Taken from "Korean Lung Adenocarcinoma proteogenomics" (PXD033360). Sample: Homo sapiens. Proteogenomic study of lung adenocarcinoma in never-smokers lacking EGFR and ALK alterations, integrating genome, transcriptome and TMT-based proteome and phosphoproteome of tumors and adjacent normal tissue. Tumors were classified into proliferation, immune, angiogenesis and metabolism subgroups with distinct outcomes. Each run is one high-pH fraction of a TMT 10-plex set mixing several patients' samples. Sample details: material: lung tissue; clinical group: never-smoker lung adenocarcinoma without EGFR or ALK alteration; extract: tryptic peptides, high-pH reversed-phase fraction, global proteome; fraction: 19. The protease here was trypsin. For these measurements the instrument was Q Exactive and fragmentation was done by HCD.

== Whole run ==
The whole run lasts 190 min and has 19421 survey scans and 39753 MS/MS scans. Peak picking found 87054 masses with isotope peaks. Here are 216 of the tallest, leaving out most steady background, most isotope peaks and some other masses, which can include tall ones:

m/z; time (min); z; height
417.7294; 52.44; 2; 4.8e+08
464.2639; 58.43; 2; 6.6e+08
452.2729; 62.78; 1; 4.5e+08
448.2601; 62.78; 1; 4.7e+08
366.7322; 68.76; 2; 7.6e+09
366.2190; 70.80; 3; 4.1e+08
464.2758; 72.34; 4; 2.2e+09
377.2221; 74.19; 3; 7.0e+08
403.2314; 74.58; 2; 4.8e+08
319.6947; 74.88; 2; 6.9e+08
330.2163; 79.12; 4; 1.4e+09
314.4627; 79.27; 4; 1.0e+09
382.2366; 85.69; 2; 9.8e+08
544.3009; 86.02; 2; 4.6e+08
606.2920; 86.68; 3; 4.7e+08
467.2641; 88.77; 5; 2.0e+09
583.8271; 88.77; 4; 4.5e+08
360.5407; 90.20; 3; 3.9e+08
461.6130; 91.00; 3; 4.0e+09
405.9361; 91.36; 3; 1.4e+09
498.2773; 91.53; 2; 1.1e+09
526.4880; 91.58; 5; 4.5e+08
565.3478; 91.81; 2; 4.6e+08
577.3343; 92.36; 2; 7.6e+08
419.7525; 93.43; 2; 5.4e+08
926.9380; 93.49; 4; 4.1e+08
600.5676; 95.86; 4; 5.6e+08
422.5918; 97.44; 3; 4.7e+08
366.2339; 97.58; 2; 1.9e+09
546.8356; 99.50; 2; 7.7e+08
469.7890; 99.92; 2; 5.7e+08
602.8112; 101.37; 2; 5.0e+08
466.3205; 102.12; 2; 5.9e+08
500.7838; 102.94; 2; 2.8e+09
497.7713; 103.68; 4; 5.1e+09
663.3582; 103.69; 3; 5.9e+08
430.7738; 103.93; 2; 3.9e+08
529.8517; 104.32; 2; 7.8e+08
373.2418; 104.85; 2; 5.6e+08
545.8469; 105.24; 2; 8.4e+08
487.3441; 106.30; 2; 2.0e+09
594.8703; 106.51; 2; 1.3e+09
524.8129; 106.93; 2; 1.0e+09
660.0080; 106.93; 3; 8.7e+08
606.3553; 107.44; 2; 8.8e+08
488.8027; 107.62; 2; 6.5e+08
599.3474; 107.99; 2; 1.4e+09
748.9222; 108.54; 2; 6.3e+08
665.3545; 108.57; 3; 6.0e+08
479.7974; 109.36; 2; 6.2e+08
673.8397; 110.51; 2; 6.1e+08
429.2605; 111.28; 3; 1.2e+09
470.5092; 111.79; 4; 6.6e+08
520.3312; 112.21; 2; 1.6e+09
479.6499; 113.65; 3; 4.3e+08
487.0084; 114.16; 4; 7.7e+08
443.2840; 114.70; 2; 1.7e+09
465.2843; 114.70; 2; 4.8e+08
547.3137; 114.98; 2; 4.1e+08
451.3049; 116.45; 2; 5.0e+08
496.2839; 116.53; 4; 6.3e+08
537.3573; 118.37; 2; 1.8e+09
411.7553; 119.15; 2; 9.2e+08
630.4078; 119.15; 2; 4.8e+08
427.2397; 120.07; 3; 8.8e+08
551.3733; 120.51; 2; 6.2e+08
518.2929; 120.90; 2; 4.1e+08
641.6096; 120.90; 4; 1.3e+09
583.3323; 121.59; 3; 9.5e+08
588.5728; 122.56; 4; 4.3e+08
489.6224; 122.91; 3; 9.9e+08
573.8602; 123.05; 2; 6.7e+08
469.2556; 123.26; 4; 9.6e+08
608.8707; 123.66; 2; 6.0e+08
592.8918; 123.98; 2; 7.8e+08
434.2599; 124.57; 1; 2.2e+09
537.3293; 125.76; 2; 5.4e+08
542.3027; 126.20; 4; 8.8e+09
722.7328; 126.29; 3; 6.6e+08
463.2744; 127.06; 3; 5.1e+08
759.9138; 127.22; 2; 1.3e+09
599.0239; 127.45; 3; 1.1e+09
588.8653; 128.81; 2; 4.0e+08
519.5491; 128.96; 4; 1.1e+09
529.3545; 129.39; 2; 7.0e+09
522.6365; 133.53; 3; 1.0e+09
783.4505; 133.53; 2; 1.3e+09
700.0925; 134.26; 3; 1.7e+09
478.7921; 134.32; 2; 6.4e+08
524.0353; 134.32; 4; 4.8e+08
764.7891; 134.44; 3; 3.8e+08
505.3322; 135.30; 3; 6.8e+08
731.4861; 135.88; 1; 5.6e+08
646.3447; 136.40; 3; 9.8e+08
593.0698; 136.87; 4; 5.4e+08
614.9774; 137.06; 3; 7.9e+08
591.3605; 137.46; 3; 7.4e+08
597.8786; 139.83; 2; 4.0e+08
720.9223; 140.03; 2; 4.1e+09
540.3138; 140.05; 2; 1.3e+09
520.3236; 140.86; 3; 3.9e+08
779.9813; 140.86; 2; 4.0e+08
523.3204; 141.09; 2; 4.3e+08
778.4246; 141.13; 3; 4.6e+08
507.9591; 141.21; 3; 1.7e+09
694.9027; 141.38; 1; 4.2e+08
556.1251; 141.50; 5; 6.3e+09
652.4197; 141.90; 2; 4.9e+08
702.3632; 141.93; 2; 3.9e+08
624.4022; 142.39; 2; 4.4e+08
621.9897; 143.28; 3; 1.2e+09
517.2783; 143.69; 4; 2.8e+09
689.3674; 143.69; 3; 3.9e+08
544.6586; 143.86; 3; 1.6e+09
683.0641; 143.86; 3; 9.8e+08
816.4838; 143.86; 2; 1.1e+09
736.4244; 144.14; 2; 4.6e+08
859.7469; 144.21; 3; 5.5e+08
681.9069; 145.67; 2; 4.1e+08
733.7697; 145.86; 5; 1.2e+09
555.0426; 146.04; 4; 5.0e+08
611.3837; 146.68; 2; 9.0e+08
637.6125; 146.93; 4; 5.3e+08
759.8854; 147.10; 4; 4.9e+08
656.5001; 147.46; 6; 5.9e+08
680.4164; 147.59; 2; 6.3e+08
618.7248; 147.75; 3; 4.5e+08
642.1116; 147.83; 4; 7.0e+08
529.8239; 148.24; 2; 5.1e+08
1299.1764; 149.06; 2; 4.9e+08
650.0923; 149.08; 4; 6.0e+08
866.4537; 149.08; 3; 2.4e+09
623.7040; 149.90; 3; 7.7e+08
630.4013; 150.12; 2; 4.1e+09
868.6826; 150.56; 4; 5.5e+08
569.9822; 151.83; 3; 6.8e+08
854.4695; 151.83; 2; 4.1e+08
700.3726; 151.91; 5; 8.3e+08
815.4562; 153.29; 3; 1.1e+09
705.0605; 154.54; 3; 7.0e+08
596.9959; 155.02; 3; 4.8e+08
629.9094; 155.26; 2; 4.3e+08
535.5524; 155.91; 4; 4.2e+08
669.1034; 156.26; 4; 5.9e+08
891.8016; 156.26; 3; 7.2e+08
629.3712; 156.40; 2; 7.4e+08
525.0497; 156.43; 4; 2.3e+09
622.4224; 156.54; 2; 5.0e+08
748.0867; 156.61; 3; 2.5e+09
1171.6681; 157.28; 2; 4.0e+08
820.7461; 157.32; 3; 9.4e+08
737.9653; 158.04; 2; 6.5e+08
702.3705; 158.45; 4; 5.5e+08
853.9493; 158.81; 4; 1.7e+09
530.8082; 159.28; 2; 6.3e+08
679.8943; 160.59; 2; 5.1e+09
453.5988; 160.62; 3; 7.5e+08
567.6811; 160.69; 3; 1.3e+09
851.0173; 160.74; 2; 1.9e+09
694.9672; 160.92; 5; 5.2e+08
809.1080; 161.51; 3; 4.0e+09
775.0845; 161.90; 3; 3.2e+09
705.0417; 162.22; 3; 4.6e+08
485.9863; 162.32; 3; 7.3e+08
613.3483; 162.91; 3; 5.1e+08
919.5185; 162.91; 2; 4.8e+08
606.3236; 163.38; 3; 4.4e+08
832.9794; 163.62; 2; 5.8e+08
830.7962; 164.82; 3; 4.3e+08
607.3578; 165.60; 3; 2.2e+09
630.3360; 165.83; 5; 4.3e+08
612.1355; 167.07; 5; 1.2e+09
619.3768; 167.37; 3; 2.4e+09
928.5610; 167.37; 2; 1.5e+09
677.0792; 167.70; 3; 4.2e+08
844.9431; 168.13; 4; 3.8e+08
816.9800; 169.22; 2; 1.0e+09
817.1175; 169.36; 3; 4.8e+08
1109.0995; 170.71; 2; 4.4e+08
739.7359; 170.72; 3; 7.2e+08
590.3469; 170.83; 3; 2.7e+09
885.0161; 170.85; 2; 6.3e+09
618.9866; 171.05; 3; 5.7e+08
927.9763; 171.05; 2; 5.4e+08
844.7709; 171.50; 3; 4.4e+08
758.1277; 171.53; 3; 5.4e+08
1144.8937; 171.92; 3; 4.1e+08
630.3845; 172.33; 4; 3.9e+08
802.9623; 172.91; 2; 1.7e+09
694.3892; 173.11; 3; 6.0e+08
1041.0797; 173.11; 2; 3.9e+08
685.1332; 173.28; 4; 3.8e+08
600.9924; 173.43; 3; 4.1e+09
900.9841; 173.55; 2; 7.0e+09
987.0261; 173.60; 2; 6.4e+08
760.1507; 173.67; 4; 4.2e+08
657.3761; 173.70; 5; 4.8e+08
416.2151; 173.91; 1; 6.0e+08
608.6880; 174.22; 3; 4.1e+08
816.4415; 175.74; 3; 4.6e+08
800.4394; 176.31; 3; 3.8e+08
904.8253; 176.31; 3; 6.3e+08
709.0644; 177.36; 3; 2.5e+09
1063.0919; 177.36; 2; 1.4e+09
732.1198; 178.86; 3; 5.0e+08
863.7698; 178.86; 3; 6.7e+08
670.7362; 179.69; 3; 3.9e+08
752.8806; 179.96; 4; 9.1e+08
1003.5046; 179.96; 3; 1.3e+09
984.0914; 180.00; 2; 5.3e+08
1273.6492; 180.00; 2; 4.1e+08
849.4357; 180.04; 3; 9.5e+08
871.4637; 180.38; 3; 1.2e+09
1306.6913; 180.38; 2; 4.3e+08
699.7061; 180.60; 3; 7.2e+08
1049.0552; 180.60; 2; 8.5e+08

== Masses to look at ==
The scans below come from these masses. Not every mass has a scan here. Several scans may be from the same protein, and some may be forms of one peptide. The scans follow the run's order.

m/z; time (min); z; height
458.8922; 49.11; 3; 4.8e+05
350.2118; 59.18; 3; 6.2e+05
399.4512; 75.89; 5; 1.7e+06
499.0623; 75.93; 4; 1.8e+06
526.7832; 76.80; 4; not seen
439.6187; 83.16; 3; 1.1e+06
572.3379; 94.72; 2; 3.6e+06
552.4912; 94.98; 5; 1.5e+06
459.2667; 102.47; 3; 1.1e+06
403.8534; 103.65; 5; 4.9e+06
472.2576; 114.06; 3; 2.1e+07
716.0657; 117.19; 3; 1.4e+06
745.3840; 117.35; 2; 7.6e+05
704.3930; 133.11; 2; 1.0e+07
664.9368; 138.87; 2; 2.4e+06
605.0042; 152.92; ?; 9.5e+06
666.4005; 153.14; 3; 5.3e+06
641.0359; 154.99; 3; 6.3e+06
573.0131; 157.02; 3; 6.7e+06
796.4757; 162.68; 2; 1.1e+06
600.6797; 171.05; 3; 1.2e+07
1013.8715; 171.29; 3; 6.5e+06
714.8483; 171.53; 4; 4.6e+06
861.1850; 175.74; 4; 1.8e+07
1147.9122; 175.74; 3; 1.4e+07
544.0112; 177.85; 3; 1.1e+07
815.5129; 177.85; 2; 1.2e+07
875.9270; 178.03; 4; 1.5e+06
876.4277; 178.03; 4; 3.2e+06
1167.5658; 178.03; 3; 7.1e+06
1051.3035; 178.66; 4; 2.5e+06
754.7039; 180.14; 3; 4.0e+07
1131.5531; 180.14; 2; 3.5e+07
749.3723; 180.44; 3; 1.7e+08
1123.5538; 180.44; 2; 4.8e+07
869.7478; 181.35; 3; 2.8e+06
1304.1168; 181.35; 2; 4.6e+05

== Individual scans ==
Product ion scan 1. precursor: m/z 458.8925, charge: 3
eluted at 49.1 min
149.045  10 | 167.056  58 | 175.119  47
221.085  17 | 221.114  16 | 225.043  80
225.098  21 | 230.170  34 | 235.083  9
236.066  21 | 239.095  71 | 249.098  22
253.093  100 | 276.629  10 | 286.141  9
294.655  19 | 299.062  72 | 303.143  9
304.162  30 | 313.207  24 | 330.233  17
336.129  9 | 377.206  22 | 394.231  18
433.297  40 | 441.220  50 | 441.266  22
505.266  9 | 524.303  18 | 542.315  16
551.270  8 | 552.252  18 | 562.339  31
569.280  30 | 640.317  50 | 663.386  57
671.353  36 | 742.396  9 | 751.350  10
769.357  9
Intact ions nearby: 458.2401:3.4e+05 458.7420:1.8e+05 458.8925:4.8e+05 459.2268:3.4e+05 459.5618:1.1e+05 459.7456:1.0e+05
Annotation:
m/z 175.119: y1
m/z 221.114: y3 2+
m/z 230.170: whole tag
m/z 276.629: y4-NH3 2+
m/z 304.162: y2
m/z 377.206: b1
m/z 441.220: y3
m/z 441.266: b2-CH4SO
m/z 505.266: b2
m/z 542.315: b3-CH4SO
m/z 551.270: y4-H2O
m/z 552.252: y4-NH3
m/z 569.280: y4
m/z 640.317: y5
m/z 671.353: b4-CH4SO
m/z 742.396: b5-CH4SO
m/z 751.350: y6-H2O
m/z 769.357: y6
Leading candidate: (tmt)-M(ox)QTEAQHER
Probability: 99%
Protein: Serine/threonine-protein kinase TAO3 (TAOK3, Q9H2K8)

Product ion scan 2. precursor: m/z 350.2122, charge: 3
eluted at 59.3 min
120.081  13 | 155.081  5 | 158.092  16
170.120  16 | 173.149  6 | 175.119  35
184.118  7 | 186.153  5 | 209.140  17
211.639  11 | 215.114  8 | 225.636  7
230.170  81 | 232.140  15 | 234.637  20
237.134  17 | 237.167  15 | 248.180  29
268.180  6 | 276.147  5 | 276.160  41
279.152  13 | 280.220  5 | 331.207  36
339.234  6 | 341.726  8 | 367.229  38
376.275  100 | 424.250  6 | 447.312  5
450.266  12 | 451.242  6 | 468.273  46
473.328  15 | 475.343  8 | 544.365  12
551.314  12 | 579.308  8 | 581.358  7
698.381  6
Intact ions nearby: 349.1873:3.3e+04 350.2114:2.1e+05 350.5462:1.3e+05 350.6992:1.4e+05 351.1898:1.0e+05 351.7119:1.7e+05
Annotation:
m/z 158.092: y1-NH3
m/z 175.119: y1
m/z 184.118: b1 2+
m/z 215.114: y2-NH3
m/z 225.636: b2-H2O 2+
m/z 230.170: whole tag
m/z 232.140: y2
m/z 234.637: b2 2+
m/z 331.207: y3
m/z 339.234: a1
m/z 367.229: b1
m/z 450.266: b2-H2O
m/z 451.242: y4-NH3
m/z 468.273: b2
m/z 581.358: b3
Leading candidate: (tmt)-HTLHVGR
Probability: 99%
Protein: Cdc42 effector protein 5 (CDC42EP5, Q6NZY7)

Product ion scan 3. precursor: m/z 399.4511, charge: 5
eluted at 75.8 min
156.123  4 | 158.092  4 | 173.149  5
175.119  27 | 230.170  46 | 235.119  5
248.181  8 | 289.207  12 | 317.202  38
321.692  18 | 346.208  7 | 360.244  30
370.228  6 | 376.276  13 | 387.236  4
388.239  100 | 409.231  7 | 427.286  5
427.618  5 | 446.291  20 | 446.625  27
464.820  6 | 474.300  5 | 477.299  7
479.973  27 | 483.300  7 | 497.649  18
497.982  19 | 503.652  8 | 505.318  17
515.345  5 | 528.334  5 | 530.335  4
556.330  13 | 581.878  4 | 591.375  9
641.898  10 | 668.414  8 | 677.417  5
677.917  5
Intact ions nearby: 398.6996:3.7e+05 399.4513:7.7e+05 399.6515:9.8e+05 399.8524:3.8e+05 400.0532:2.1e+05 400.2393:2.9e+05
Annotation:
m/z 158.092: y1-NH3
m/z 175.119: y1
m/z 230.170: whole tag
m/z 235.119: PH internal
m/z 289.207: a1
m/z 317.202: b1
m/z 360.244: a2
m/z 370.228: b2-H2O
m/z 388.239: b2
m/z 409.231: y3
m/z 427.286: y7 3+
m/z 427.618: y7 3+ M+1
m/z 446.291: y8 3+
m/z 446.625: y8 3+ M+1
m/z 479.973: y9 3+
m/z 503.652: y10 3+
m/z 528.334: a4
m/z 556.330: b4
Leading candidate: (tmt)-SAPATGGVK(tmt)K(tmt)PHR
Probability: 95%
Protein: Histone H3.1 (H3C1, P68431) (or a close relative)

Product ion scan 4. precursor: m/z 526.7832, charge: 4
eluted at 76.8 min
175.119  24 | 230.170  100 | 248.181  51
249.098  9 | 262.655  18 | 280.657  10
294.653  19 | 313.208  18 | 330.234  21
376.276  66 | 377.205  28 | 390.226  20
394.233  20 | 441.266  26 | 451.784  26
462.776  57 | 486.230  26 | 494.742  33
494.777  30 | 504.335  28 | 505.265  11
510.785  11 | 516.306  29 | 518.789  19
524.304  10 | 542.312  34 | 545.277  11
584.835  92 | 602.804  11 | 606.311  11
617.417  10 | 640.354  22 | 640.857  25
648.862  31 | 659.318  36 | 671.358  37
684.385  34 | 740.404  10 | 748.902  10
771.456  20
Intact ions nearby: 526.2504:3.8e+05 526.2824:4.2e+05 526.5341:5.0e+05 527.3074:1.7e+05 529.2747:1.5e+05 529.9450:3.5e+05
Annotation:
m/z 230.170: whole tag
m/z 376.276: y1
m/z 377.205: b1
m/z 390.226: y7 3+
m/z 441.266: b2-CH4SO
m/z 451.784: y5 2+
m/z 504.335: y2
m/z 505.265: b2
m/z 516.306: y6 2+
m/z 542.312: b3-CH4SO
m/z 584.835: y7 2+
m/z 606.311: b3
m/z 617.417: y3
m/z 640.354: y8-NH3 2+
m/z 640.857: y8-NH3 2+ M+1
m/z 648.862: y8 2+
m/z 671.358: b4-CH4SO
m/z 684.385: y9 2+
m/z 748.902: y10 2+
Leading candidate: (tmt)-M(ox)QTEAQHERELQK(tmt) as its M+2 isotope
Probability: 99%
Protein: Serine/threonine-protein kinase TAO3 (TAOK3, Q9H2K8)

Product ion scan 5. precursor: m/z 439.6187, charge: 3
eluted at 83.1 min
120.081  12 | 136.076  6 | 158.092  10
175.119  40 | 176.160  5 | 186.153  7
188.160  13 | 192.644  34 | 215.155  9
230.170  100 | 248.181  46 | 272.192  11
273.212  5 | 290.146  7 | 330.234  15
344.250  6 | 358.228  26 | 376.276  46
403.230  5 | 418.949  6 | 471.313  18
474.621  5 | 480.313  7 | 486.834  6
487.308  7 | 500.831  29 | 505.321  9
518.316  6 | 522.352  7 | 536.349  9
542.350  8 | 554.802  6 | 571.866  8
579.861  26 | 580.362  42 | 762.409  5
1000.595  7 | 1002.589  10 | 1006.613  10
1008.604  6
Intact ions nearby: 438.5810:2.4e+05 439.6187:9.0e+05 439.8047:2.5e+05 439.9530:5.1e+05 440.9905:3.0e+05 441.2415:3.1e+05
Annotation:
m/z 158.092: y1-NH3
m/z 175.119: y1
m/z 230.170: whole tag
m/z 330.234: a1
m/z 358.228: b1
m/z 471.313: b2
m/z 480.313: y7 2+
m/z 500.831: b5 2+
m/z 536.349: b6 2+
m/z 542.350: b3
m/z 571.866: b7 2+
Leading candidate: (tmt)-QLATK(tmt)AAR
Probability: 99%
Protein: Histone H3.1 (H3C1, P68431) (or a close relative)

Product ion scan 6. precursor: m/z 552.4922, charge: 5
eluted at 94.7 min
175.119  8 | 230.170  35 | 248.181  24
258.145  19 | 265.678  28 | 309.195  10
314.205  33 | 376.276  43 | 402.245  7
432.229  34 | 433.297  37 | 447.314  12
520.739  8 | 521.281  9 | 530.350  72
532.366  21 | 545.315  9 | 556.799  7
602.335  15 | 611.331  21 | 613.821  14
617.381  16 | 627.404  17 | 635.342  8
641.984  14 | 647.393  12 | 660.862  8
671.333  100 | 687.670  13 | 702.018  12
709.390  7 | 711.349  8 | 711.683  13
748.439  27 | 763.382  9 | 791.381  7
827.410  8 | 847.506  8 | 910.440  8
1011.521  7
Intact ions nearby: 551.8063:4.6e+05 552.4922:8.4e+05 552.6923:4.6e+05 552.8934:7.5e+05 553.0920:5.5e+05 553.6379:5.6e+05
Annotation:
m/z 230.170: whole tag
m/z 265.678: y3 2+
m/z 314.205: y4 2+
m/z 376.276: y1
m/z 432.229: b2
m/z 433.297: y2
m/z 521.281: b8 2+
m/z 530.350: y3
m/z 545.315: b3
m/z 556.799: b9 2+
m/z 602.335: b4
m/z 611.331: y9 2+
m/z 613.821: b10 2+
m/z 627.404: y4
m/z 641.984: b16 3+
m/z 660.862: y10 2+
m/z 671.333: b11 2+
m/z 687.670: b17 3+
m/z 709.390: y11 2+
m/z 711.349: b18 3+
m/z 711.683: b18 3+ M+1
Leading candidate: (tmt)-SDIGPARDANDPVDDRHAPPGK(tmt)
Probability: 99%
Protein: Pre-mRNA-processing factor 6 (PRPF6, O94906)

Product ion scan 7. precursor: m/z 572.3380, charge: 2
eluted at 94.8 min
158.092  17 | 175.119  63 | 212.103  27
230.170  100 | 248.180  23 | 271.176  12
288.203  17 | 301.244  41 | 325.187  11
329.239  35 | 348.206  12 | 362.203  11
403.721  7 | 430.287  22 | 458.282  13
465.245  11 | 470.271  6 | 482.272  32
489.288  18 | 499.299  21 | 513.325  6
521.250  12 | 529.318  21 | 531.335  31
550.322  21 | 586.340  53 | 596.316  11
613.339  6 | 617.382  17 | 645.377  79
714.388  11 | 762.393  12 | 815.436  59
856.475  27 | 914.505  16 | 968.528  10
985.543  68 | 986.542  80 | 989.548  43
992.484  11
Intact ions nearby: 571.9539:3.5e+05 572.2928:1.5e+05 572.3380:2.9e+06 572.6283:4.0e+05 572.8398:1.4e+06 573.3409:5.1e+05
Annotation:
m/z 158.092: y1-NH3
m/z 175.119: y1
m/z 212.103: NP internal
m/z 230.170: whole tag
m/z 271.176: y2-NH3
m/z 288.203: y2
m/z 301.244: a1
m/z 325.187: PNL internal
m/z 329.239: b1
m/z 430.287: b2
m/z 482.272: y4-NH3
m/z 499.299: y4
m/z 513.325: b3-H2O
m/z 531.335: b3
m/z 596.316: y5-NH3
m/z 613.339: y5
m/z 617.382: a4
m/z 645.377: b4
m/z 714.388: y6
m/z 815.436: y7
m/z 856.475: b6
Leading candidate: (tmt)-VTTNPNLR
Probability: 99%
Protein: Cyclic GMP-AMP phosphodiesterase SMPDL3A (SMPDL3A, Q92484)
Further peaks fit a co-eluting peptide: (tmt)-EVAGHTEQLQMSR [z=3] - b2 458.282, y4 521.250, b3 529.318, b4 586.340, y6 762.393, y8 992.484

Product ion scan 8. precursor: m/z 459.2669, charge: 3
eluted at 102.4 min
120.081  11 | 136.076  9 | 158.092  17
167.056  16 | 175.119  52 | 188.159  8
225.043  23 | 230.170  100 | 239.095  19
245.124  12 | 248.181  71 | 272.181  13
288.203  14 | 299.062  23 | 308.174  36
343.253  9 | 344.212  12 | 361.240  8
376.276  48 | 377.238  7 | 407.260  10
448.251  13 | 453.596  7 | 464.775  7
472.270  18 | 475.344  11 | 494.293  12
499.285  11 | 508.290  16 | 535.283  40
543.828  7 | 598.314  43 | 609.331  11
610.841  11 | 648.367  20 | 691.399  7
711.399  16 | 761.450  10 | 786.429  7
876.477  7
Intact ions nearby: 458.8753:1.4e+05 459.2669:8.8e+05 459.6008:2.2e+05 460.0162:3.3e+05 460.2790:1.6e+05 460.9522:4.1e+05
Annotation:
m/z 158.092: y1-NH3
m/z 175.119: y1
m/z 230.170: whole tag
m/z 245.124: y2-NH3
m/z 308.174: b3 2+
m/z 344.212: b1
m/z 448.251: y4
m/z 464.775: b6 2+
m/z 499.285: b7-H2O 2+
m/z 508.290: b7 2+
m/z 535.283: y5
m/z 598.314: b3-NH3
m/z 648.367: y6
m/z 711.399: b4-NH3
m/z 761.450: y7
m/z 876.477: y8
Leading candidate: (tmt)-NRDLLSSVSR
Probability: 99%
Protein: Annexin A7 (ANXA7, P20073)

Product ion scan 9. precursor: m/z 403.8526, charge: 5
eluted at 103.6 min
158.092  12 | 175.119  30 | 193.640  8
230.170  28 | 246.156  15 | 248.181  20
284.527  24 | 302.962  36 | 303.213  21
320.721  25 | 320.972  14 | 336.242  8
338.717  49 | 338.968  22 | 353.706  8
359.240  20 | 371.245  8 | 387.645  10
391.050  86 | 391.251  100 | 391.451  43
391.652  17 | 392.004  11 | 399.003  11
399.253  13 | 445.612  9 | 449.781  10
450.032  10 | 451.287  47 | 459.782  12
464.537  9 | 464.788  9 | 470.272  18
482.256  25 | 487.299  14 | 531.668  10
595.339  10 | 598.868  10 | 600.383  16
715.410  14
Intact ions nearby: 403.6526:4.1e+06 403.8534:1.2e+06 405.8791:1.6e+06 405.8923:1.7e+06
Annotation:
m/z 158.092: y1-NH3
m/z 175.119: y1
m/z 193.640: b1 2+
m/z 230.170: whole tag
m/z 246.156: y2
m/z 359.240: y3
m/z 391.050: parent-CH4SO 5+
m/z 391.251: parent-CH4SO 5+ M+1
m/z 391.451: parent-CH4SO 5+ M+2
m/z 391.652: parent-CH4SO 5+ M+3
m/z 470.272: y4-NH3
m/z 487.299: y4
m/z 600.383: y5
m/z 715.410: y6
Leading candidate: (tmt)-RVTIM(ox)PK(tmt)DIQLAR
Probability: 80%
Close rivals: something unlisted (20%)
Protein: Histone H3.1 (H3C1, P68431) (or a close relative), if the peptide is right

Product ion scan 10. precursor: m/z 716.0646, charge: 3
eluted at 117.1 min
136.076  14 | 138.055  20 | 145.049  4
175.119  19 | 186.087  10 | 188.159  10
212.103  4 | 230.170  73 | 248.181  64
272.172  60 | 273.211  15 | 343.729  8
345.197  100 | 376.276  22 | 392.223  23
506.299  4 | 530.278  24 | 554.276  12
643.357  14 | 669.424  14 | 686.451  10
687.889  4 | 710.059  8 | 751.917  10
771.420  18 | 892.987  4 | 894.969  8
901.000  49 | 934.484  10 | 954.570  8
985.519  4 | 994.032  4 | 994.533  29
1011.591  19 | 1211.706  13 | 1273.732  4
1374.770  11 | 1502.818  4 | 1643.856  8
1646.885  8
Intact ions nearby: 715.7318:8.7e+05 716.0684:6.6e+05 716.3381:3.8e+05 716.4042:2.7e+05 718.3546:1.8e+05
Annotation:
m/z 136.076: immonium Y
m/z 186.087: GQ internal
m/z 212.103: PN internal
m/z 230.170: whole tag
m/z 343.729: y4 2+
m/z 345.197: b1
m/z 376.276: y1
m/z 506.299: y8 2+
m/z 530.278: b3
m/z 643.357: b4
m/z 669.424: y4-NH3
m/z 686.451: y4
m/z 687.889: y11 2+
m/z 710.059: parent-NH3 3+
m/z 751.917: y12 2+
m/z 771.420: b5
m/z 901.000: y15 2+
m/z 934.484: b6
m/z 954.570: y7
m/z 1011.591: y8
m/z 1211.706: y10
m/z 1374.770: y11
m/z 1502.818: y12
Leading candidate: (tmt)-N(deam)GQIQYSIGGPNPGRK(tmt) as its M+1 isotope
Probability: 90%
Protein: NHL repeat-containing protein 2 (NHLRC2, Q8NBF2)

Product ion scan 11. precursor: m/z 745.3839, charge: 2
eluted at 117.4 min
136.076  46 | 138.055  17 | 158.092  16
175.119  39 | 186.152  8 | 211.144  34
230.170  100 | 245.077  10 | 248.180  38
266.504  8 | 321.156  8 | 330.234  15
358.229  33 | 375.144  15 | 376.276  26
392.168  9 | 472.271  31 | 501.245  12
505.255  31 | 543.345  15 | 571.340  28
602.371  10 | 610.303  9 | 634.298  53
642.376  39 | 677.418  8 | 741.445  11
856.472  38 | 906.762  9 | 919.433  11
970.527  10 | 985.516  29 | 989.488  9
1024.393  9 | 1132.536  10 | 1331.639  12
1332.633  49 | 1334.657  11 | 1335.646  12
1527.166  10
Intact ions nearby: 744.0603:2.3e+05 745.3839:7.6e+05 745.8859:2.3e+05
Annotation:
m/z 158.092: y1-NH3
m/z 175.119: y1
m/z 230.170: whole tag
m/z 245.077: N(deam)E internal
m/z 330.234: a1
m/z 358.229: b1
m/z 375.144: y3-NH3
m/z 392.168: y3
m/z 472.271: b2
m/z 505.255: y4
m/z 543.345: a3
m/z 571.340: b3
m/z 634.298: y5
m/z 642.376: b4
m/z 741.445: b5
m/z 856.472: b6
m/z 919.433: y8
m/z 985.516: b7
m/z 1132.536: y10
Leading candidate: (tmt)-QNVAVN(deam)ELC(cam)GR
Probability: 99%
Protein: Zyxin (ZYX, Q15942)

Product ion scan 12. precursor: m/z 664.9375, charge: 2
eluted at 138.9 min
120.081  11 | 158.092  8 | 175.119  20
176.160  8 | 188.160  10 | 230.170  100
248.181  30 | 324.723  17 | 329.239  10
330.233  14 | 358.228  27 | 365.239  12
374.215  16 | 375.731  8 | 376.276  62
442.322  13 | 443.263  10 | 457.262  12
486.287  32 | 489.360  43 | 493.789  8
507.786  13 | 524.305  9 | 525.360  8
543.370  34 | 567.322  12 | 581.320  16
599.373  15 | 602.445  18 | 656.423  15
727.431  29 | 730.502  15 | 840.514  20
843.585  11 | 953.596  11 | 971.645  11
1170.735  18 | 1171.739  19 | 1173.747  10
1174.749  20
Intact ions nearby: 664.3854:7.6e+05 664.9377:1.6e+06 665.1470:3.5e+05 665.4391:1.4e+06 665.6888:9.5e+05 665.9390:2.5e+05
Annotation:
m/z 230.170: whole tag
m/z 330.233: a1
m/z 358.228: b1
m/z 376.276: y1
m/z 486.287: b2
m/z 489.360: y2
m/z 599.373: b3
m/z 602.445: y3
m/z 656.423: parent-NH3 2+
m/z 727.431: b4
m/z 730.502: y4
m/z 840.514: b5
m/z 843.585: y5
m/z 953.596: b6
m/z 971.645: y6
Leading candidate: (tmt)-QQLQLLK(tmt)
Probability: 99%
Protein: Calcium-dependent secretion activator 2 (CADPS2, Q86UW7)

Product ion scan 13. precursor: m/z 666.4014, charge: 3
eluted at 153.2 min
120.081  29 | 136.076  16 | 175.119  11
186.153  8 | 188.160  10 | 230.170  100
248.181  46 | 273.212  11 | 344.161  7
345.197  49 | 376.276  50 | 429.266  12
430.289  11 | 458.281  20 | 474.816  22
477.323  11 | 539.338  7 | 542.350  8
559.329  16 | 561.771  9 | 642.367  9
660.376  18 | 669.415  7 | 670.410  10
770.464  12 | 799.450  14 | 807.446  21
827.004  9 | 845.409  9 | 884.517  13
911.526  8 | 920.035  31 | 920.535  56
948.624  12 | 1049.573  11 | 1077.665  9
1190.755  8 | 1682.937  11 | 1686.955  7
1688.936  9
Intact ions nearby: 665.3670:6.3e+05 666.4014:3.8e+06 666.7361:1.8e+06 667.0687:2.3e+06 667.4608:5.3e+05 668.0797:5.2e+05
Annotation:
m/z 120.081: immonium F
m/z 230.170: whole tag
m/z 345.197: b1
m/z 376.276: y1
m/z 430.289: a2
m/z 458.281: b2
m/z 474.816: y4 2+
m/z 539.338: y5 2+
m/z 559.329: b3
m/z 642.367: b4-H2O
m/z 660.376: b4
m/z 669.415: y7 2+
m/z 770.464: y9 2+
m/z 807.446: b5
m/z 827.004: y10 2+
m/z 920.535: b6
m/z 948.624: y4
m/z 1049.573: b7
m/z 1077.665: y5
m/z 1190.755: y6
Leading candidate: (tmt)-DLTTFLESQK(tmt)K(tmt)
Probability: 99%
Protein: Serine/threonine-protein kinase TAO3 (TAOK3, Q9H2K8)

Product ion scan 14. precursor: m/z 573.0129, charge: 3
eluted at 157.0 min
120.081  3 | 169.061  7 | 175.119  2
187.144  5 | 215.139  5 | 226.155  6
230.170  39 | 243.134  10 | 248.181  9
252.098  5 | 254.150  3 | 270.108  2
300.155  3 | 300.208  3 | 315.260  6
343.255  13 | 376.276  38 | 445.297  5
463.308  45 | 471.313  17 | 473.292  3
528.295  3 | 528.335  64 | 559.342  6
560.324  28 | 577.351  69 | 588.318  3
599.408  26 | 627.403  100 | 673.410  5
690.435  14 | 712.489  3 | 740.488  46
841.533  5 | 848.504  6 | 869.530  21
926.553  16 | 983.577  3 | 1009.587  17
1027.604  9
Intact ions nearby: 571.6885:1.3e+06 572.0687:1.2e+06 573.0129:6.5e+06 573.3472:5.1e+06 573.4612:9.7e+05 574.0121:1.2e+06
Annotation:
m/z 187.144: TL-CO internal
m/z 215.139: TL internal
m/z 230.170: whole tag
m/z 243.134: LE internal
m/z 300.155: LEG internal
m/z 315.260: a1
m/z 343.255: b1
m/z 376.276: y1
m/z 445.297: y2-H2O
m/z 463.308: y2
m/z 471.313: b2
m/z 528.335: b3
m/z 559.342: y3-H2O
m/z 560.324: y3-NH3
m/z 577.351: y3
m/z 599.408: a4
m/z 627.403: b4
m/z 673.410: y4-NH3
m/z 690.435: y4
m/z 712.489: a5
m/z 740.488: b5
m/z 841.533: a6
m/z 848.504: y6
m/z 869.530: b6
m/z 926.553: b7
m/z 1009.587: b8-H2O
m/z 1027.604: b8
Leading candidate: (tmt)-LQGVLEGTLNSK(tmt)
Probability: 99%
Protein: Calcium-dependent secretion activator 2 (CADPS2, Q86UW7)

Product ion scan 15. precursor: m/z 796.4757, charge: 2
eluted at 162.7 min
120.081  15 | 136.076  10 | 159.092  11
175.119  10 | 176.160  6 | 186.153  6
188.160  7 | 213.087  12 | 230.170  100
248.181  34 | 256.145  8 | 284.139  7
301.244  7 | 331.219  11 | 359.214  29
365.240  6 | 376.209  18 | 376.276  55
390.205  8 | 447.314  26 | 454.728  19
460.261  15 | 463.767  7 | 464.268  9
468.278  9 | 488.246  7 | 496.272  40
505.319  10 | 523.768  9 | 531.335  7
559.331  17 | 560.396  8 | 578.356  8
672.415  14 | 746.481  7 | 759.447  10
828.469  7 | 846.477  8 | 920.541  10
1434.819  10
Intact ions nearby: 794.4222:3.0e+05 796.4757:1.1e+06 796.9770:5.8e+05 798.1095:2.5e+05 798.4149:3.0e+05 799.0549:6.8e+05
Annotation:
m/z 159.092: immonium W
m/z 230.170: whole tag
m/z 331.219: a1
m/z 359.214: b1
m/z 376.276: y1
m/z 447.314: y2
m/z 460.261: b2
m/z 531.335: a3
m/z 559.331: b3
m/z 560.396: y3
m/z 672.415: b4
m/z 746.481: y4
m/z 759.447: b5
m/z 828.469: b6-H2O
m/z 846.477: b6
m/z 920.541: y6
Leading candidate: (tmt)-ETVLSSWIAK(tmt)
Probability: 99%
Protein: Calcium-dependent secretion activator 2 (CADPS2, Q86UW7)

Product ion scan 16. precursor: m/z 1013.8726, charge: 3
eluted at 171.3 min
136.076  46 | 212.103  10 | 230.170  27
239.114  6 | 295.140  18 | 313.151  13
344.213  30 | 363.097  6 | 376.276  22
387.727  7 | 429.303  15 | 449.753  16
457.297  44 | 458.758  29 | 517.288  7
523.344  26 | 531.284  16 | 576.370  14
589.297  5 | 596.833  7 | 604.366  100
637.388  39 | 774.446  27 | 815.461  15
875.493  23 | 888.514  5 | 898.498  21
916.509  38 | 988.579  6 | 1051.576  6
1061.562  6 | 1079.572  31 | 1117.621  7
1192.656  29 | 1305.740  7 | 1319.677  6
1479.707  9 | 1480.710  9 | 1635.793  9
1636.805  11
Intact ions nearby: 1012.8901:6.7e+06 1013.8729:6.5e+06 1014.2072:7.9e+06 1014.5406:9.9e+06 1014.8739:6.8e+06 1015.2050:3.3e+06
Annotation:
m/z 136.076: immonium Y
m/z 212.103: PN internal
m/z 230.170: whole tag
m/z 239.114: TH internal
m/z 295.140: PNT-H2O internal
m/z 313.151: PNT internal
m/z 344.213: b1
m/z 363.097: C(cam)SD internal
m/z 376.276: y1
m/z 387.727: y4 2+
m/z 429.303: a2
m/z 457.297: b2
m/z 523.344: y2
m/z 576.370: a3
m/z 589.297: PNTYL internal
m/z 604.366: b3
m/z 637.388: y3
m/z 774.446: y4
m/z 815.461: b5
m/z 875.493: y5
m/z 888.514: a6
m/z 898.498: b6-H2O
m/z 916.509: b6
m/z 988.579: y6
m/z 1051.576: a7
m/z 1061.562: b7-H2O
m/z 1079.572: b7
m/z 1117.621: y7
m/z 1192.656: b8
m/z 1305.740: b9
m/z 1319.677: y9
m/z 1479.707: y10
m/z 1480.710: y10 M+1
m/z 1635.793: y12
m/z 1636.805: y12 M+1
Leading candidate: (tmt)-NLFPNTYLIVGVC(cam)SDELTHNFK(tmt)
Probability: 99%
Protein: Choline-phosphate cytidylyltransferase A (PCYT1A, P49585)

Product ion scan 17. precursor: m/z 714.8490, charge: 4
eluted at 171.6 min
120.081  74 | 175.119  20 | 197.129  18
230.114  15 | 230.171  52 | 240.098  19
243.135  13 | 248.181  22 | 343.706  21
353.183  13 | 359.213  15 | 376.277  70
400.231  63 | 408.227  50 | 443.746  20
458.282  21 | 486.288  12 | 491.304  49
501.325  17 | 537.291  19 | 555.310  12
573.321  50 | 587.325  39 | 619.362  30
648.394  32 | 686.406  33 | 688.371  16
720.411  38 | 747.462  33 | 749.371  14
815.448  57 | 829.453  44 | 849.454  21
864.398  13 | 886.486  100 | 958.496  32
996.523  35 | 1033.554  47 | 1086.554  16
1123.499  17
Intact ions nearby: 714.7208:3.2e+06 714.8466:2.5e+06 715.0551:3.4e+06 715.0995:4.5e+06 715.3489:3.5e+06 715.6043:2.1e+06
Annotation:
m/z 175.119: y1
m/z 230.171: whole tag
m/z 359.213: b1
m/z 400.231: y3
m/z 458.282: b2
m/z 537.291: y4
m/z 587.325: b3
m/z 749.371: y6-CH4SO
m/z 829.453: b5
m/z 864.398: y7-CH4SO
m/z 958.496: b6
m/z 1086.554: b7
m/z 1123.499: y9-CH4SO
Leading candidate: (tmt)-EVEELEQLTQQLMQDM(ox)EHPQR
Probability: 55%
Close rivals: (tmt)-EVEELEQLTQQLM(ox)QDMEHPQR (30%)
These differ only in where the modification sits.
Protein: Zyxin (ZYX, Q15942)

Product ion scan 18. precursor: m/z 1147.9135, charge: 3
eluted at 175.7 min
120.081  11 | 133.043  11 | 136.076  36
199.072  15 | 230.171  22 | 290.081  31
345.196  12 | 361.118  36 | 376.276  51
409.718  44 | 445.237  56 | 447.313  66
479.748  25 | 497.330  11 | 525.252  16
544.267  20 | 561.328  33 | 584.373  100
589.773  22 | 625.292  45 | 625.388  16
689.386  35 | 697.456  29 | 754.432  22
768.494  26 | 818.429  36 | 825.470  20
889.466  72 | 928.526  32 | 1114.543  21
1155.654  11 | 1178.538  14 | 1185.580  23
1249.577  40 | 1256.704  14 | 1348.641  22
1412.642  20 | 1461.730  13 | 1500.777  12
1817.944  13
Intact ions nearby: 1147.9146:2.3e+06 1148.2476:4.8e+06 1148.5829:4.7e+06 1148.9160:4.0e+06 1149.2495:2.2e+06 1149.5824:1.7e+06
Annotation:
m/z 120.081: immonium F
m/z 133.043: immonium C(cam)
m/z 136.076: immonium Y
m/z 230.171: whole tag
m/z 290.081: C(cam)E internal
m/z 361.118: EAC(cam) internal
m/z 376.276: y1
m/z 447.313: y2
m/z 497.330: b3-CH4SO
m/z 561.328: b3
m/z 584.373: y3
m/z 625.388: b4-CH4SO
m/z 689.386: b4
m/z 697.456: y4
m/z 754.432: b5-CH4SO
m/z 768.494: y5
m/z 818.429: b5
m/z 825.470: b6-CH4SO
m/z 889.466: b6
m/z 928.526: y6
m/z 1114.543: b8-CH4SO
m/z 1155.654: y8
m/z 1178.538: b8
m/z 1185.580: b9-CH4SO
m/z 1249.577: b9
m/z 1256.704: y9
m/z 1348.641: b10-CH4SO
m/z 1412.642: b10
m/z 1461.730: b11-CH4SO
m/z 1500.777: y11
m/z 1817.944: y14
Leading candidate: (tmt)-M(ox)ALQEAC(cam)EAYLVGLFEDTNLC(cam)AIHAK(tmt)
Probability: 99%
Protein: Histone H3.1 (H3C1, P68431)

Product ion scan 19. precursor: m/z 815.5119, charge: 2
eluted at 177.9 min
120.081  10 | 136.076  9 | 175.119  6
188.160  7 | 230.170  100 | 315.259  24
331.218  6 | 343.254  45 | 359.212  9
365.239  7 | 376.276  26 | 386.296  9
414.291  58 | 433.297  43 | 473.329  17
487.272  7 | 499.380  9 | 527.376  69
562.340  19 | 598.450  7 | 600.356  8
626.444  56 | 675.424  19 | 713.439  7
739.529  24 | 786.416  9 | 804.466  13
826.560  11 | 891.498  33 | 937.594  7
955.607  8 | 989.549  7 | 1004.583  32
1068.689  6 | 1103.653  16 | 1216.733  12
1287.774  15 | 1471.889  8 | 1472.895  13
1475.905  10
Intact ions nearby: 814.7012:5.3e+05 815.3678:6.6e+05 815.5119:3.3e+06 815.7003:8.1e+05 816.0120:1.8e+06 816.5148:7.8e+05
Annotation:
m/z 230.170: whole tag
m/z 315.259: a1
m/z 343.254: b1
m/z 376.276: y1
m/z 386.296: a2
m/z 414.291: b2
m/z 433.297: y2
m/z 499.380: a3
m/z 527.376: b3
m/z 562.340: y3
m/z 598.450: a4
m/z 600.356: y9-NH3 2+
m/z 626.444: b4
m/z 675.424: y4
m/z 739.529: b5
m/z 804.466: y5
m/z 826.560: b6
m/z 891.498: y6
m/z 937.594: b7-H2O
m/z 955.607: b7
m/z 1004.583: y7
m/z 1068.689: b8
m/z 1103.653: y8
m/z 1216.733: y9
m/z 1287.774: y10
Leading candidate: (tmt)-LALVISELEGK(tmt)
Probability: 99%
Protein: Tripartite motif-containing protein 26 (TRIM26, Q12899)

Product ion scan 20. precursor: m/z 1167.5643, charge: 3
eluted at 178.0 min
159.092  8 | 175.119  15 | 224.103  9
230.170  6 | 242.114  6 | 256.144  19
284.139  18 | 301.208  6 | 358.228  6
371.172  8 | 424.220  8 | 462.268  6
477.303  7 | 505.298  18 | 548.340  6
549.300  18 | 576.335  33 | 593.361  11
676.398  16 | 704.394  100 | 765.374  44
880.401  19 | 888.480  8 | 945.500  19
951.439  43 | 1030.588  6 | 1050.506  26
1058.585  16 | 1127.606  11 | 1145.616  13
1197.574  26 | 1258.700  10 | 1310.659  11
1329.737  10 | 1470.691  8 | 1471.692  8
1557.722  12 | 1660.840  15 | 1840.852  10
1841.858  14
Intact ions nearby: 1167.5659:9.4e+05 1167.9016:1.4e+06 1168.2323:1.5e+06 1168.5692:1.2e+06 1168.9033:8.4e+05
Annotation:
m/z 159.092: immonium W
m/z 175.119: y1
m/z 224.103: PSG-H2O internal
m/z 230.170: whole tag
m/z 242.114: PSG internal
m/z 256.144: PW-CO internal
m/z 284.139: PW internal
m/z 301.208: b1
m/z 358.228: b2
m/z 371.172: PWS internal
m/z 462.268: y4
m/z 477.303: a3
m/z 505.298: b3
m/z 548.340: a4
m/z 549.300: y5
m/z 576.335: b4
m/z 676.398: a5
m/z 704.394: b5
m/z 765.374: y7
m/z 880.401: y8
m/z 888.480: b7
m/z 945.500: b8
m/z 951.439: y9
m/z 1030.588: a9
m/z 1050.506: y10
m/z 1058.585: b9
m/z 1127.606: b10-H2O
m/z 1145.616: b10
m/z 1197.574: y11
m/z 1258.700: b11
m/z 1310.659: y12
m/z 1329.737: b12
m/z 1470.691: y13
m/z 1471.692: y13 M+1
m/z 1557.722: y14
m/z 1660.840: b15
m/z 1840.852: y16
m/z 1841.858: y16 M+1
Leading candidate: (tmt)-AGFAQPSGLSLASEDPWSC(cam)LFVADSESSTVR
Probability: 99%
Protein: NHL repeat-containing protein 2 (NHLRC2, Q8NBF2)

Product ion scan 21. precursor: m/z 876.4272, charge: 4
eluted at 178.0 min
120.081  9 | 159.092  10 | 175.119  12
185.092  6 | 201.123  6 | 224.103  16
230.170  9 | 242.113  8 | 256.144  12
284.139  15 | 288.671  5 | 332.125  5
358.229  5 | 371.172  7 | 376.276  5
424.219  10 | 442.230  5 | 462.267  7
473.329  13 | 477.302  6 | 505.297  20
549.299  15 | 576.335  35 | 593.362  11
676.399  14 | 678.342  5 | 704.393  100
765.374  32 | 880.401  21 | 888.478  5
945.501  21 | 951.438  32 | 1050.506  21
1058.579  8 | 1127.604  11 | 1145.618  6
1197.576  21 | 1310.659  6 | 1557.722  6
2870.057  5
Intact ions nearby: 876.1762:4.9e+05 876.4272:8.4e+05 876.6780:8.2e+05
Annotation:
m/z 120.081: immonium F
m/z 159.092: immonium W
m/z 175.119: y1
m/z 185.092: PS internal
m/z 201.123: LS internal
m/z 224.103: PSG-H2O internal
m/z 230.170: whole tag
m/z 242.113: PSG internal
m/z 256.144: PW-CO internal
m/z 284.139: PW internal
m/z 358.229: b2
m/z 371.172: PWS internal
m/z 442.230: PSGLS internal
m/z 462.267: y4
m/z 477.302: a3
m/z 505.297: b3
m/z 549.299: y5
m/z 576.335: b4
m/z 676.399: a5
m/z 678.342: y6
m/z 704.393: b5
m/z 765.374: y7
m/z 880.401: y8
m/z 888.478: b7
m/z 945.501: b8
m/z 951.438: y9
m/z 1050.506: y10
m/z 1058.579: b9
m/z 1127.604: b10-H2O
m/z 1145.618: b10
m/z 1197.576: y11
m/z 1310.659: y12
m/z 1557.722: y14
Leading candidate: (tmt)-AGFAQPSGLSLASEDPWSC(cam)LFVADSESSTVR as its M+2 isotope
Probability: 99%
Protein: NHL repeat-containing protein 2 (NHLRC2, Q8NBF2)

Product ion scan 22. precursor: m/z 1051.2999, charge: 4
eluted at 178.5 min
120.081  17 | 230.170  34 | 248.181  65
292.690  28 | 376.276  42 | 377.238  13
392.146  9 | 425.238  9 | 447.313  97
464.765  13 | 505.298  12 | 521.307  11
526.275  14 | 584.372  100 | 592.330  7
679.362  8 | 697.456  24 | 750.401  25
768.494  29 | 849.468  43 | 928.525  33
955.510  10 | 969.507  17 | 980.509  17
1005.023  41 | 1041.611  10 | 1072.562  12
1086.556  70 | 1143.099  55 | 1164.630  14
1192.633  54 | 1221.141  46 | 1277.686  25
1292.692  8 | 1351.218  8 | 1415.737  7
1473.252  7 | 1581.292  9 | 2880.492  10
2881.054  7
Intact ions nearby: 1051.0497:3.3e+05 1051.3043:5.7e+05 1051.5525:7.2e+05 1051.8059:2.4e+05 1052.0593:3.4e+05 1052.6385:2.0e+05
Annotation:
m/z 120.081: immonium F
m/z 230.170: whole tag
m/z 377.238: b1
m/z 505.298: b2
m/z 592.330: b3
m/z 679.362: b4
m/z 750.401: b5
m/z 849.468: b6
m/z 980.509: b7
m/z 1164.630: b9
m/z 1292.692: b10
Leading candidate: (tmt)-FQSSAVMALQEAC(cam)EAYLVGLFEDTNLC(cam)AIHAK(tmt)R as its M+1 isotope
Probability: 85%
Close rivals: (tmt)-FQSSAVMALQEAC(cam)EAYLVGLFEDTN(deam)LC(cam)AIHAK(tmt)R (5%)
A deamidated peptide is hard to tell from a heavier isotope of the unmodified one.
Protein: Histone H3.1 (H3C1, P68431)

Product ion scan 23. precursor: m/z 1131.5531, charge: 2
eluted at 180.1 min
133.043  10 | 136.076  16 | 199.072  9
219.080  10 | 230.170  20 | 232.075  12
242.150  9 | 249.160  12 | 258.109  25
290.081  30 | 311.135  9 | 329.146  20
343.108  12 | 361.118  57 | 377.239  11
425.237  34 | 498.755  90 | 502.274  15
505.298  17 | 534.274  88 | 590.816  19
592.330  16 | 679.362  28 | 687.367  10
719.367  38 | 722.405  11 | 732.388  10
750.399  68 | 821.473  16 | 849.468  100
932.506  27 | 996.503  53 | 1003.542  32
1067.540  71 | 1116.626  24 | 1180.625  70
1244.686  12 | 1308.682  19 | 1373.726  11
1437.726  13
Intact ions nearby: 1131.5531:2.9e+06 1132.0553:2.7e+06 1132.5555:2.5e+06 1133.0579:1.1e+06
Annotation:
m/z 133.043: immonium C(cam)
m/z 136.076: immonium Y
m/z 219.080: M(ox)A internal
m/z 230.170: whole tag
m/z 232.075: AC(cam) internal
m/z 242.150: LQ internal
m/z 258.109: QE internal
m/z 290.081: C(cam)E internal
m/z 311.135: QEA-H2O internal
m/z 329.146: QEA internal
m/z 343.108: EAC(cam)-H2O internal
m/z 361.118: EAC(cam) internal
m/z 377.239: b1
m/z 505.298: b2
m/z 592.330: b3
m/z 679.362: b4
m/z 722.405: a5
m/z 732.388: b5-H2O
m/z 750.399: b5
m/z 821.473: a6
m/z 849.468: b6
m/z 932.506: b7-CH4SO
m/z 996.503: b7
m/z 1003.542: b8-CH4SO
m/z 1067.540: b8
m/z 1116.626: b9-CH4SO
m/z 1180.625: b9
m/z 1244.686: b10-CH4SO
m/z 1308.682: b10
m/z 1373.726: b11-CH4SO
m/z 1437.726: b11
Leading candidate: (tmt)-FQSSAVM(ox)ALQEAC(cam)EAYLV
Probability: 99%
Protein: Histone H3.1 (H3C1, P68431)

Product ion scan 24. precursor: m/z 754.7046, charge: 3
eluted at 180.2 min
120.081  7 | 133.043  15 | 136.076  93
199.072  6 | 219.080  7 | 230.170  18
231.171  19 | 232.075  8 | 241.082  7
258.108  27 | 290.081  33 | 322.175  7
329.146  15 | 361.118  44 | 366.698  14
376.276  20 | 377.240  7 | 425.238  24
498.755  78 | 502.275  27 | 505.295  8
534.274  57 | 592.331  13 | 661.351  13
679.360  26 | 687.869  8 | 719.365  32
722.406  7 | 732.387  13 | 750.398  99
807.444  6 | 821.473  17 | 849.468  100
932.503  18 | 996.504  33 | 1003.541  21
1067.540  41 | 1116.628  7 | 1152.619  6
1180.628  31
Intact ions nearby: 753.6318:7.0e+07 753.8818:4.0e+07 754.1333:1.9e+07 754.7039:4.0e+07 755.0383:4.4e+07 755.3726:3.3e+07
Same neutral mass as scan 23, at another charge and at about the same time. Recurring here: that scan's b2, b3, b4, b5, b6, b7, b8 and b9.
Annotation:
m/z 120.081: immonium F
m/z 133.043: immonium C(cam)
m/z 136.076: immonium Y
m/z 219.080: M(ox)A internal
m/z 230.170: whole tag
m/z 231.171: y2
m/z 232.075: AC(cam) internal
m/z 258.108: QE internal
m/z 290.081: C(cam)E internal
m/z 329.146: QEA internal
m/z 361.118: EAC(cam) internal
m/z 377.240: b1
m/z 505.295: b2
m/z 592.331: b3
m/z 661.351: b4-H2O
m/z 679.360: b4
m/z 722.406: a5
m/z 732.387: b5-H2O
m/z 750.398: b5
m/z 821.473: a6
m/z 849.468: b6
m/z 932.503: b7-CH4SO
m/z 996.504: b7
m/z 1003.541: b8-CH4SO
m/z 1067.540: b8
m/z 1116.628: b9-CH4SO
m/z 1180.628: b9
Leading candidate: (tmt)-FQSSAVM(ox)ALQEAC(cam)EAYLV
Probability: 99%
Protein: Histone H3.1 (H3C1, P68431)

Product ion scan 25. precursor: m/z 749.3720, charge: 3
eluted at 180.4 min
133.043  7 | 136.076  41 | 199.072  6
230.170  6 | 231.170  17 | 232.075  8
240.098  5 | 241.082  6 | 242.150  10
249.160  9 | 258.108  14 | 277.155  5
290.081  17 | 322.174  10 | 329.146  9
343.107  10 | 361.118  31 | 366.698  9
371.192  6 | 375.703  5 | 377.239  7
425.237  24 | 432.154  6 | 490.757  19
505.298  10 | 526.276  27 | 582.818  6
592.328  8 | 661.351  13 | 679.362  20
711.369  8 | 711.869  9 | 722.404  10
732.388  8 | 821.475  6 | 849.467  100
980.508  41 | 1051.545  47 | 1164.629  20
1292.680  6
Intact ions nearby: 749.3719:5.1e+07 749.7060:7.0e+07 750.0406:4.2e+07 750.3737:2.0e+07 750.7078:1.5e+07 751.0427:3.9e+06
Compared with scan 23, the neutral mass is about 16.00 Da lighter. The peaks in common include that scan's b1, b2, b3, b4 and b6. Shifted by that mass: that scan's b7 to 980.508, b8 to 1051.545, b9 to 1164.629, b10 to 1292.680.
Annotation:
m/z 133.043: immonium C(cam)
m/z 136.076: immonium Y
m/z 230.170: whole tag
m/z 231.170: y2
m/z 232.075: AC(cam) internal
m/z 240.098: QE-H2O internal
m/z 242.150: LQ internal
m/z 249.160: YL-CO internal
m/z 258.108: QE internal
m/z 277.155: YL internal
m/z 290.081: C(cam)E internal
m/z 329.146: QEA internal
m/z 343.107: EAC(cam)-H2O internal
m/z 361.118: EAC(cam) internal
m/z 371.192: LQE internal
m/z 377.239: b1
m/z 432.154: AC(cam)EA internal
m/z 505.298: b2
m/z 592.328: b3
m/z 661.351: b4-H2O
m/z 679.362: b4
m/z 732.388: b5-H2O
m/z 821.475: a6
m/z 849.467: b6
m/z 980.508: b7
m/z 1051.545: b8
m/z 1164.629: b9
m/z 1292.680: b10
Leading candidate: (tmt)-FQSSAVMALQEAC(cam)EAYLV
Probability: 99%
Protein: Histone H3.1 (H3C1, P68431)

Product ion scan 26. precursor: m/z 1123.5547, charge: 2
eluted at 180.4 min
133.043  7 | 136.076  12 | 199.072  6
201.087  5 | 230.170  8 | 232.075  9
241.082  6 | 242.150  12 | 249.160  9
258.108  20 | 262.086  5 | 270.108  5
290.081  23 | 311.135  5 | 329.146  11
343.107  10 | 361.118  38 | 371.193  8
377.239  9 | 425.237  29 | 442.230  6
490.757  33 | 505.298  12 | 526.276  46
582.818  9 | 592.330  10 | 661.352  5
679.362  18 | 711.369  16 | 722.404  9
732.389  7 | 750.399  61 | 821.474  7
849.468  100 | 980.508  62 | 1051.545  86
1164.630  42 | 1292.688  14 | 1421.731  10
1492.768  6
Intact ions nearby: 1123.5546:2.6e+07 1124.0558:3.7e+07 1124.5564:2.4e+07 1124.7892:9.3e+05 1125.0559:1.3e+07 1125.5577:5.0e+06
The same neutral mass as scan 25, in a different charge state and at about the same time. Recurring here: that scan's b2, b3, b4, b6, b7, b8, b9 and b10.
Annotation:
m/z 133.043: immonium C(cam)
m/z 136.076: immonium Y
m/z 201.087: EA internal
m/z 230.170: whole tag
m/z 232.075: AC(cam) internal
m/z 242.150: LQ internal
m/z 258.108: QE internal
m/z 262.086: C(cam)E-CO internal
m/z 290.081: C(cam)E internal
m/z 311.135: QEA-H2O internal
m/z 329.146: QEA internal
m/z 343.107: EAC(cam)-H2O internal
m/z 361.118: EAC(cam) internal
m/z 371.193: LQE internal
m/z 377.239: b1
m/z 442.230: ALQE internal
m/z 505.298: b2
m/z 592.330: b3
m/z 661.352: b4-H2O
m/z 679.362: b4
m/z 722.404: a5
m/z 732.389: b5-H2O
m/z 750.399: b5
m/z 821.474: a6
m/z 849.468: b6
m/z 980.508: b7
m/z 1051.545: b8
m/z 1164.630: b9
m/z 1292.688: b10
m/z 1421.731: b11
m/z 1492.768: b12
Leading candidate: (tmt)-FQSSAVMALQEAC(cam)EAYLV
Probability: 99%
Protein: Histone H3.1 (H3C1, P68431)

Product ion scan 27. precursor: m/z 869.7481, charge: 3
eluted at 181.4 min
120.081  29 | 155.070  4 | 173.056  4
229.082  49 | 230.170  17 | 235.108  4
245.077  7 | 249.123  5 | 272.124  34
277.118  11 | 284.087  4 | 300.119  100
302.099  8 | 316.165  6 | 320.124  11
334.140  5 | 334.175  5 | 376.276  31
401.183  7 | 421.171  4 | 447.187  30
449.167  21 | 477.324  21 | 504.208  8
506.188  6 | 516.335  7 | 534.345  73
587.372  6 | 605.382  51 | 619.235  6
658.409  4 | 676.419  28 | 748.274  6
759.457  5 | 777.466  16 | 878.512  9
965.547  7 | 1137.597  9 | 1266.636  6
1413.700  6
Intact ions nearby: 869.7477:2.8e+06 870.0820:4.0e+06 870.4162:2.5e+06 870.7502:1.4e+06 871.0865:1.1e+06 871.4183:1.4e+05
Annotation:
m/z 120.081: immonium F
m/z 173.056: GD internal
m/z 229.082: b2
m/z 230.170: whole tag
m/z 235.108: FS internal
m/z 245.077: DE internal
m/z 249.123: FE-CO internal
m/z 272.124: a3
m/z 277.118: FE internal
m/z 284.087: GDE-H2O internal
m/z 300.119: b3
m/z 302.099: GDE internal
m/z 316.165: FSV-H2O internal
m/z 320.124: FGD internal
m/z 334.140: DAF internal
m/z 334.175: FSV internal
m/z 376.276: y1
m/z 447.187: b4
m/z 449.167: FGDE internal
m/z 477.324: y2
m/z 504.208: b5
m/z 516.335: y3-H2O
m/z 534.345: y3
m/z 587.372: y4-H2O
m/z 605.382: y4
m/z 619.235: b6
m/z 658.409: y5-H2O
m/z 676.419: y5
m/z 748.274: b7
m/z 759.457: y6-H2O
m/z 777.466: y6
m/z 878.512: y7
m/z 965.547: y8
m/z 1137.597: y10
m/z 1266.636: y11
m/z 1413.700: y12
Leading candidate: (ac)-ADAFGDELFSVFEGDSTTAAGTK(tmt)
Probability: 99%
Protein: Exosome RNA helicase MTR4 (MTREX, P42285)

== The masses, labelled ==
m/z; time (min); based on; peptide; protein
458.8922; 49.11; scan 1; (tmt)-M(ox)QTEAQHER; TAOK3
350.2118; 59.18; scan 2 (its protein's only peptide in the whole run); (tmt)-HTLHVGR; CDC42EP5 (rests on one peptide)
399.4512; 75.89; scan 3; (tmt)-SAPATGGVK(tmt)K(tmt)PHR; H3C1 (or a close relative)
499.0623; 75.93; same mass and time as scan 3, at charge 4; (tmt)-SAPATGGVK(tmt)K(tmt)PHR; H3C1 (or a close relative)
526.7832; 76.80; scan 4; (tmt)-M(ox)QTEAQHERELQK(tmt) as its M+2 isotope; TAOK3
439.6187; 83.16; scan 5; (tmt)-QLATK(tmt)AAR; H3C1 (or a close relative)
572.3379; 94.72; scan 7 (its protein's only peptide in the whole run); (tmt)-VTTNPNLR; SMPDL3A (rests on one peptide)
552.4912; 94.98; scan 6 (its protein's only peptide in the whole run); (tmt)-SDIGPARDANDPVDDRHAPPGK(tmt); PRPF6 (rests on one peptide)
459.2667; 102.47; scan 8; (tmt)-NRDLLSSVSR; ANXA7
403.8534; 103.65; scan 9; (tmt)-RVTIM(ox)PK(tmt)DIQLAR (uncertain); H3C1 (or a close relative), if the peptide is right
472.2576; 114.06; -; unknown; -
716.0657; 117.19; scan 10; (tmt)-N(deam)GQIQYSIGGPNPGRK(tmt) as its M+1 isotope; NHLRC2
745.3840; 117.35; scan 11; (tmt)-QNVAVN(deam)ELC(cam)GR; ZYX
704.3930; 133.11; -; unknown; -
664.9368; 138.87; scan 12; (tmt)-QQLQLLK(tmt); CADPS2
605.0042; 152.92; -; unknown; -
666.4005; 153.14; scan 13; (tmt)-DLTTFLESQK(tmt)K(tmt); TAOK3
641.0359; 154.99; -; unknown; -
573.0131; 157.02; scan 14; (tmt)-LQGVLEGTLNSK(tmt); CADPS2
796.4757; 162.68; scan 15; (tmt)-ETVLSSWIAK(tmt); CADPS2
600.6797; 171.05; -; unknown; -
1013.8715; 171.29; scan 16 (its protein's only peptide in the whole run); (tmt)-NLFPNTYLIVGVC(cam)SDELTHNFK(tmt); PCYT1A (rests on one peptide)
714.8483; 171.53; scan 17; (tmt)-EVEELEQLTQQLMQDM(ox)EHPQR (site uncertain); ZYX
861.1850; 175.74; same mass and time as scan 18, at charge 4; (tmt)-M(ox)ALQEAC(cam)EAYLVGLFEDTNLC(cam)AIHAK(tmt); H3C1
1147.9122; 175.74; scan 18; (tmt)-M(ox)ALQEAC(cam)EAYLVGLFEDTNLC(cam)AIHAK(tmt); H3C1
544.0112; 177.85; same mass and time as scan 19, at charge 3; (tmt)-LALVISELEGK(tmt); TRIM26
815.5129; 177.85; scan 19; (tmt)-LALVISELEGK(tmt); TRIM26
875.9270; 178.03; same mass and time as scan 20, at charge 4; (tmt)-AGFAQPSGLSLASEDPWSC(cam)LFVADSESSTVR; NHLRC2
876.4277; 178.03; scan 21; (tmt)-AGFAQPSGLSLASEDPWSC(cam)LFVADSESSTVR as its M+2 isotope; NHLRC2
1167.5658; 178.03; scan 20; (tmt)-AGFAQPSGLSLASEDPWSC(cam)LFVADSESSTVR; NHLRC2
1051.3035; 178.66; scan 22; (tmt)-FQSSAVMALQEAC(cam)EAYLVGLFEDTNLC(cam)AIHAK(tmt)R as its M+1 isotope; H3C1
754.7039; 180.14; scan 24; (tmt)-FQSSAVM(ox)ALQEAC(cam)EAYLV; H3C1
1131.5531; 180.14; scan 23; (tmt)-FQSSAVM(ox)ALQEAC(cam)EAYLV; H3C1
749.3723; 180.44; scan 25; (tmt)-FQSSAVMALQEAC(cam)EAYLV; H3C1
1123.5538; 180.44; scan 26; (tmt)-FQSSAVMALQEAC(cam)EAYLV; H3C1
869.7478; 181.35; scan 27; (ac)-ADAFGDELFSVFEGDSTTAAGTK(tmt); MTREX
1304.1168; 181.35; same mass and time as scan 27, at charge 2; (ac)-ADAFGDELFSVFEGDSTTAAGTK(tmt); MTREX

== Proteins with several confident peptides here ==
- Scans 1, 4 and 13: 3 peptides of Serine/threonine-protein kinase TAO3 (TAOK3, Q9H2K8). These scans cover residues 544-554 and 818-830 of its 898 residues.
- Scans 3, 5, 18, 22, 23, 24, 25 and 26: 5 peptides of Histone H3.1 (H3C1, P68431). These scans cover residues 20-27, 29-41 and 85-117 of its 136 residues. 2 of the peptides could also come from a close relative. Scan 9 may belong here too.
- Scans 10, 20 and 21: 2 peptides of NHL repeat-containing protein 2 (NHLRC2, Q8NBF2). These scans cover residues 254-269 and 407-437 of its 726 residues.
- Scans 11 and 17: 2 peptides of Zyxin (ZYX, Q15942). These scans cover residues 355-386 of its 572 residues.
- Scans 12, 14 and 15: 3 peptides of Calcium-dependent secretion activator 2 (CADPS2, Q86UW7). These scans cover residues 117-123, 197-206 and 1247-1258 of its 1296 residues.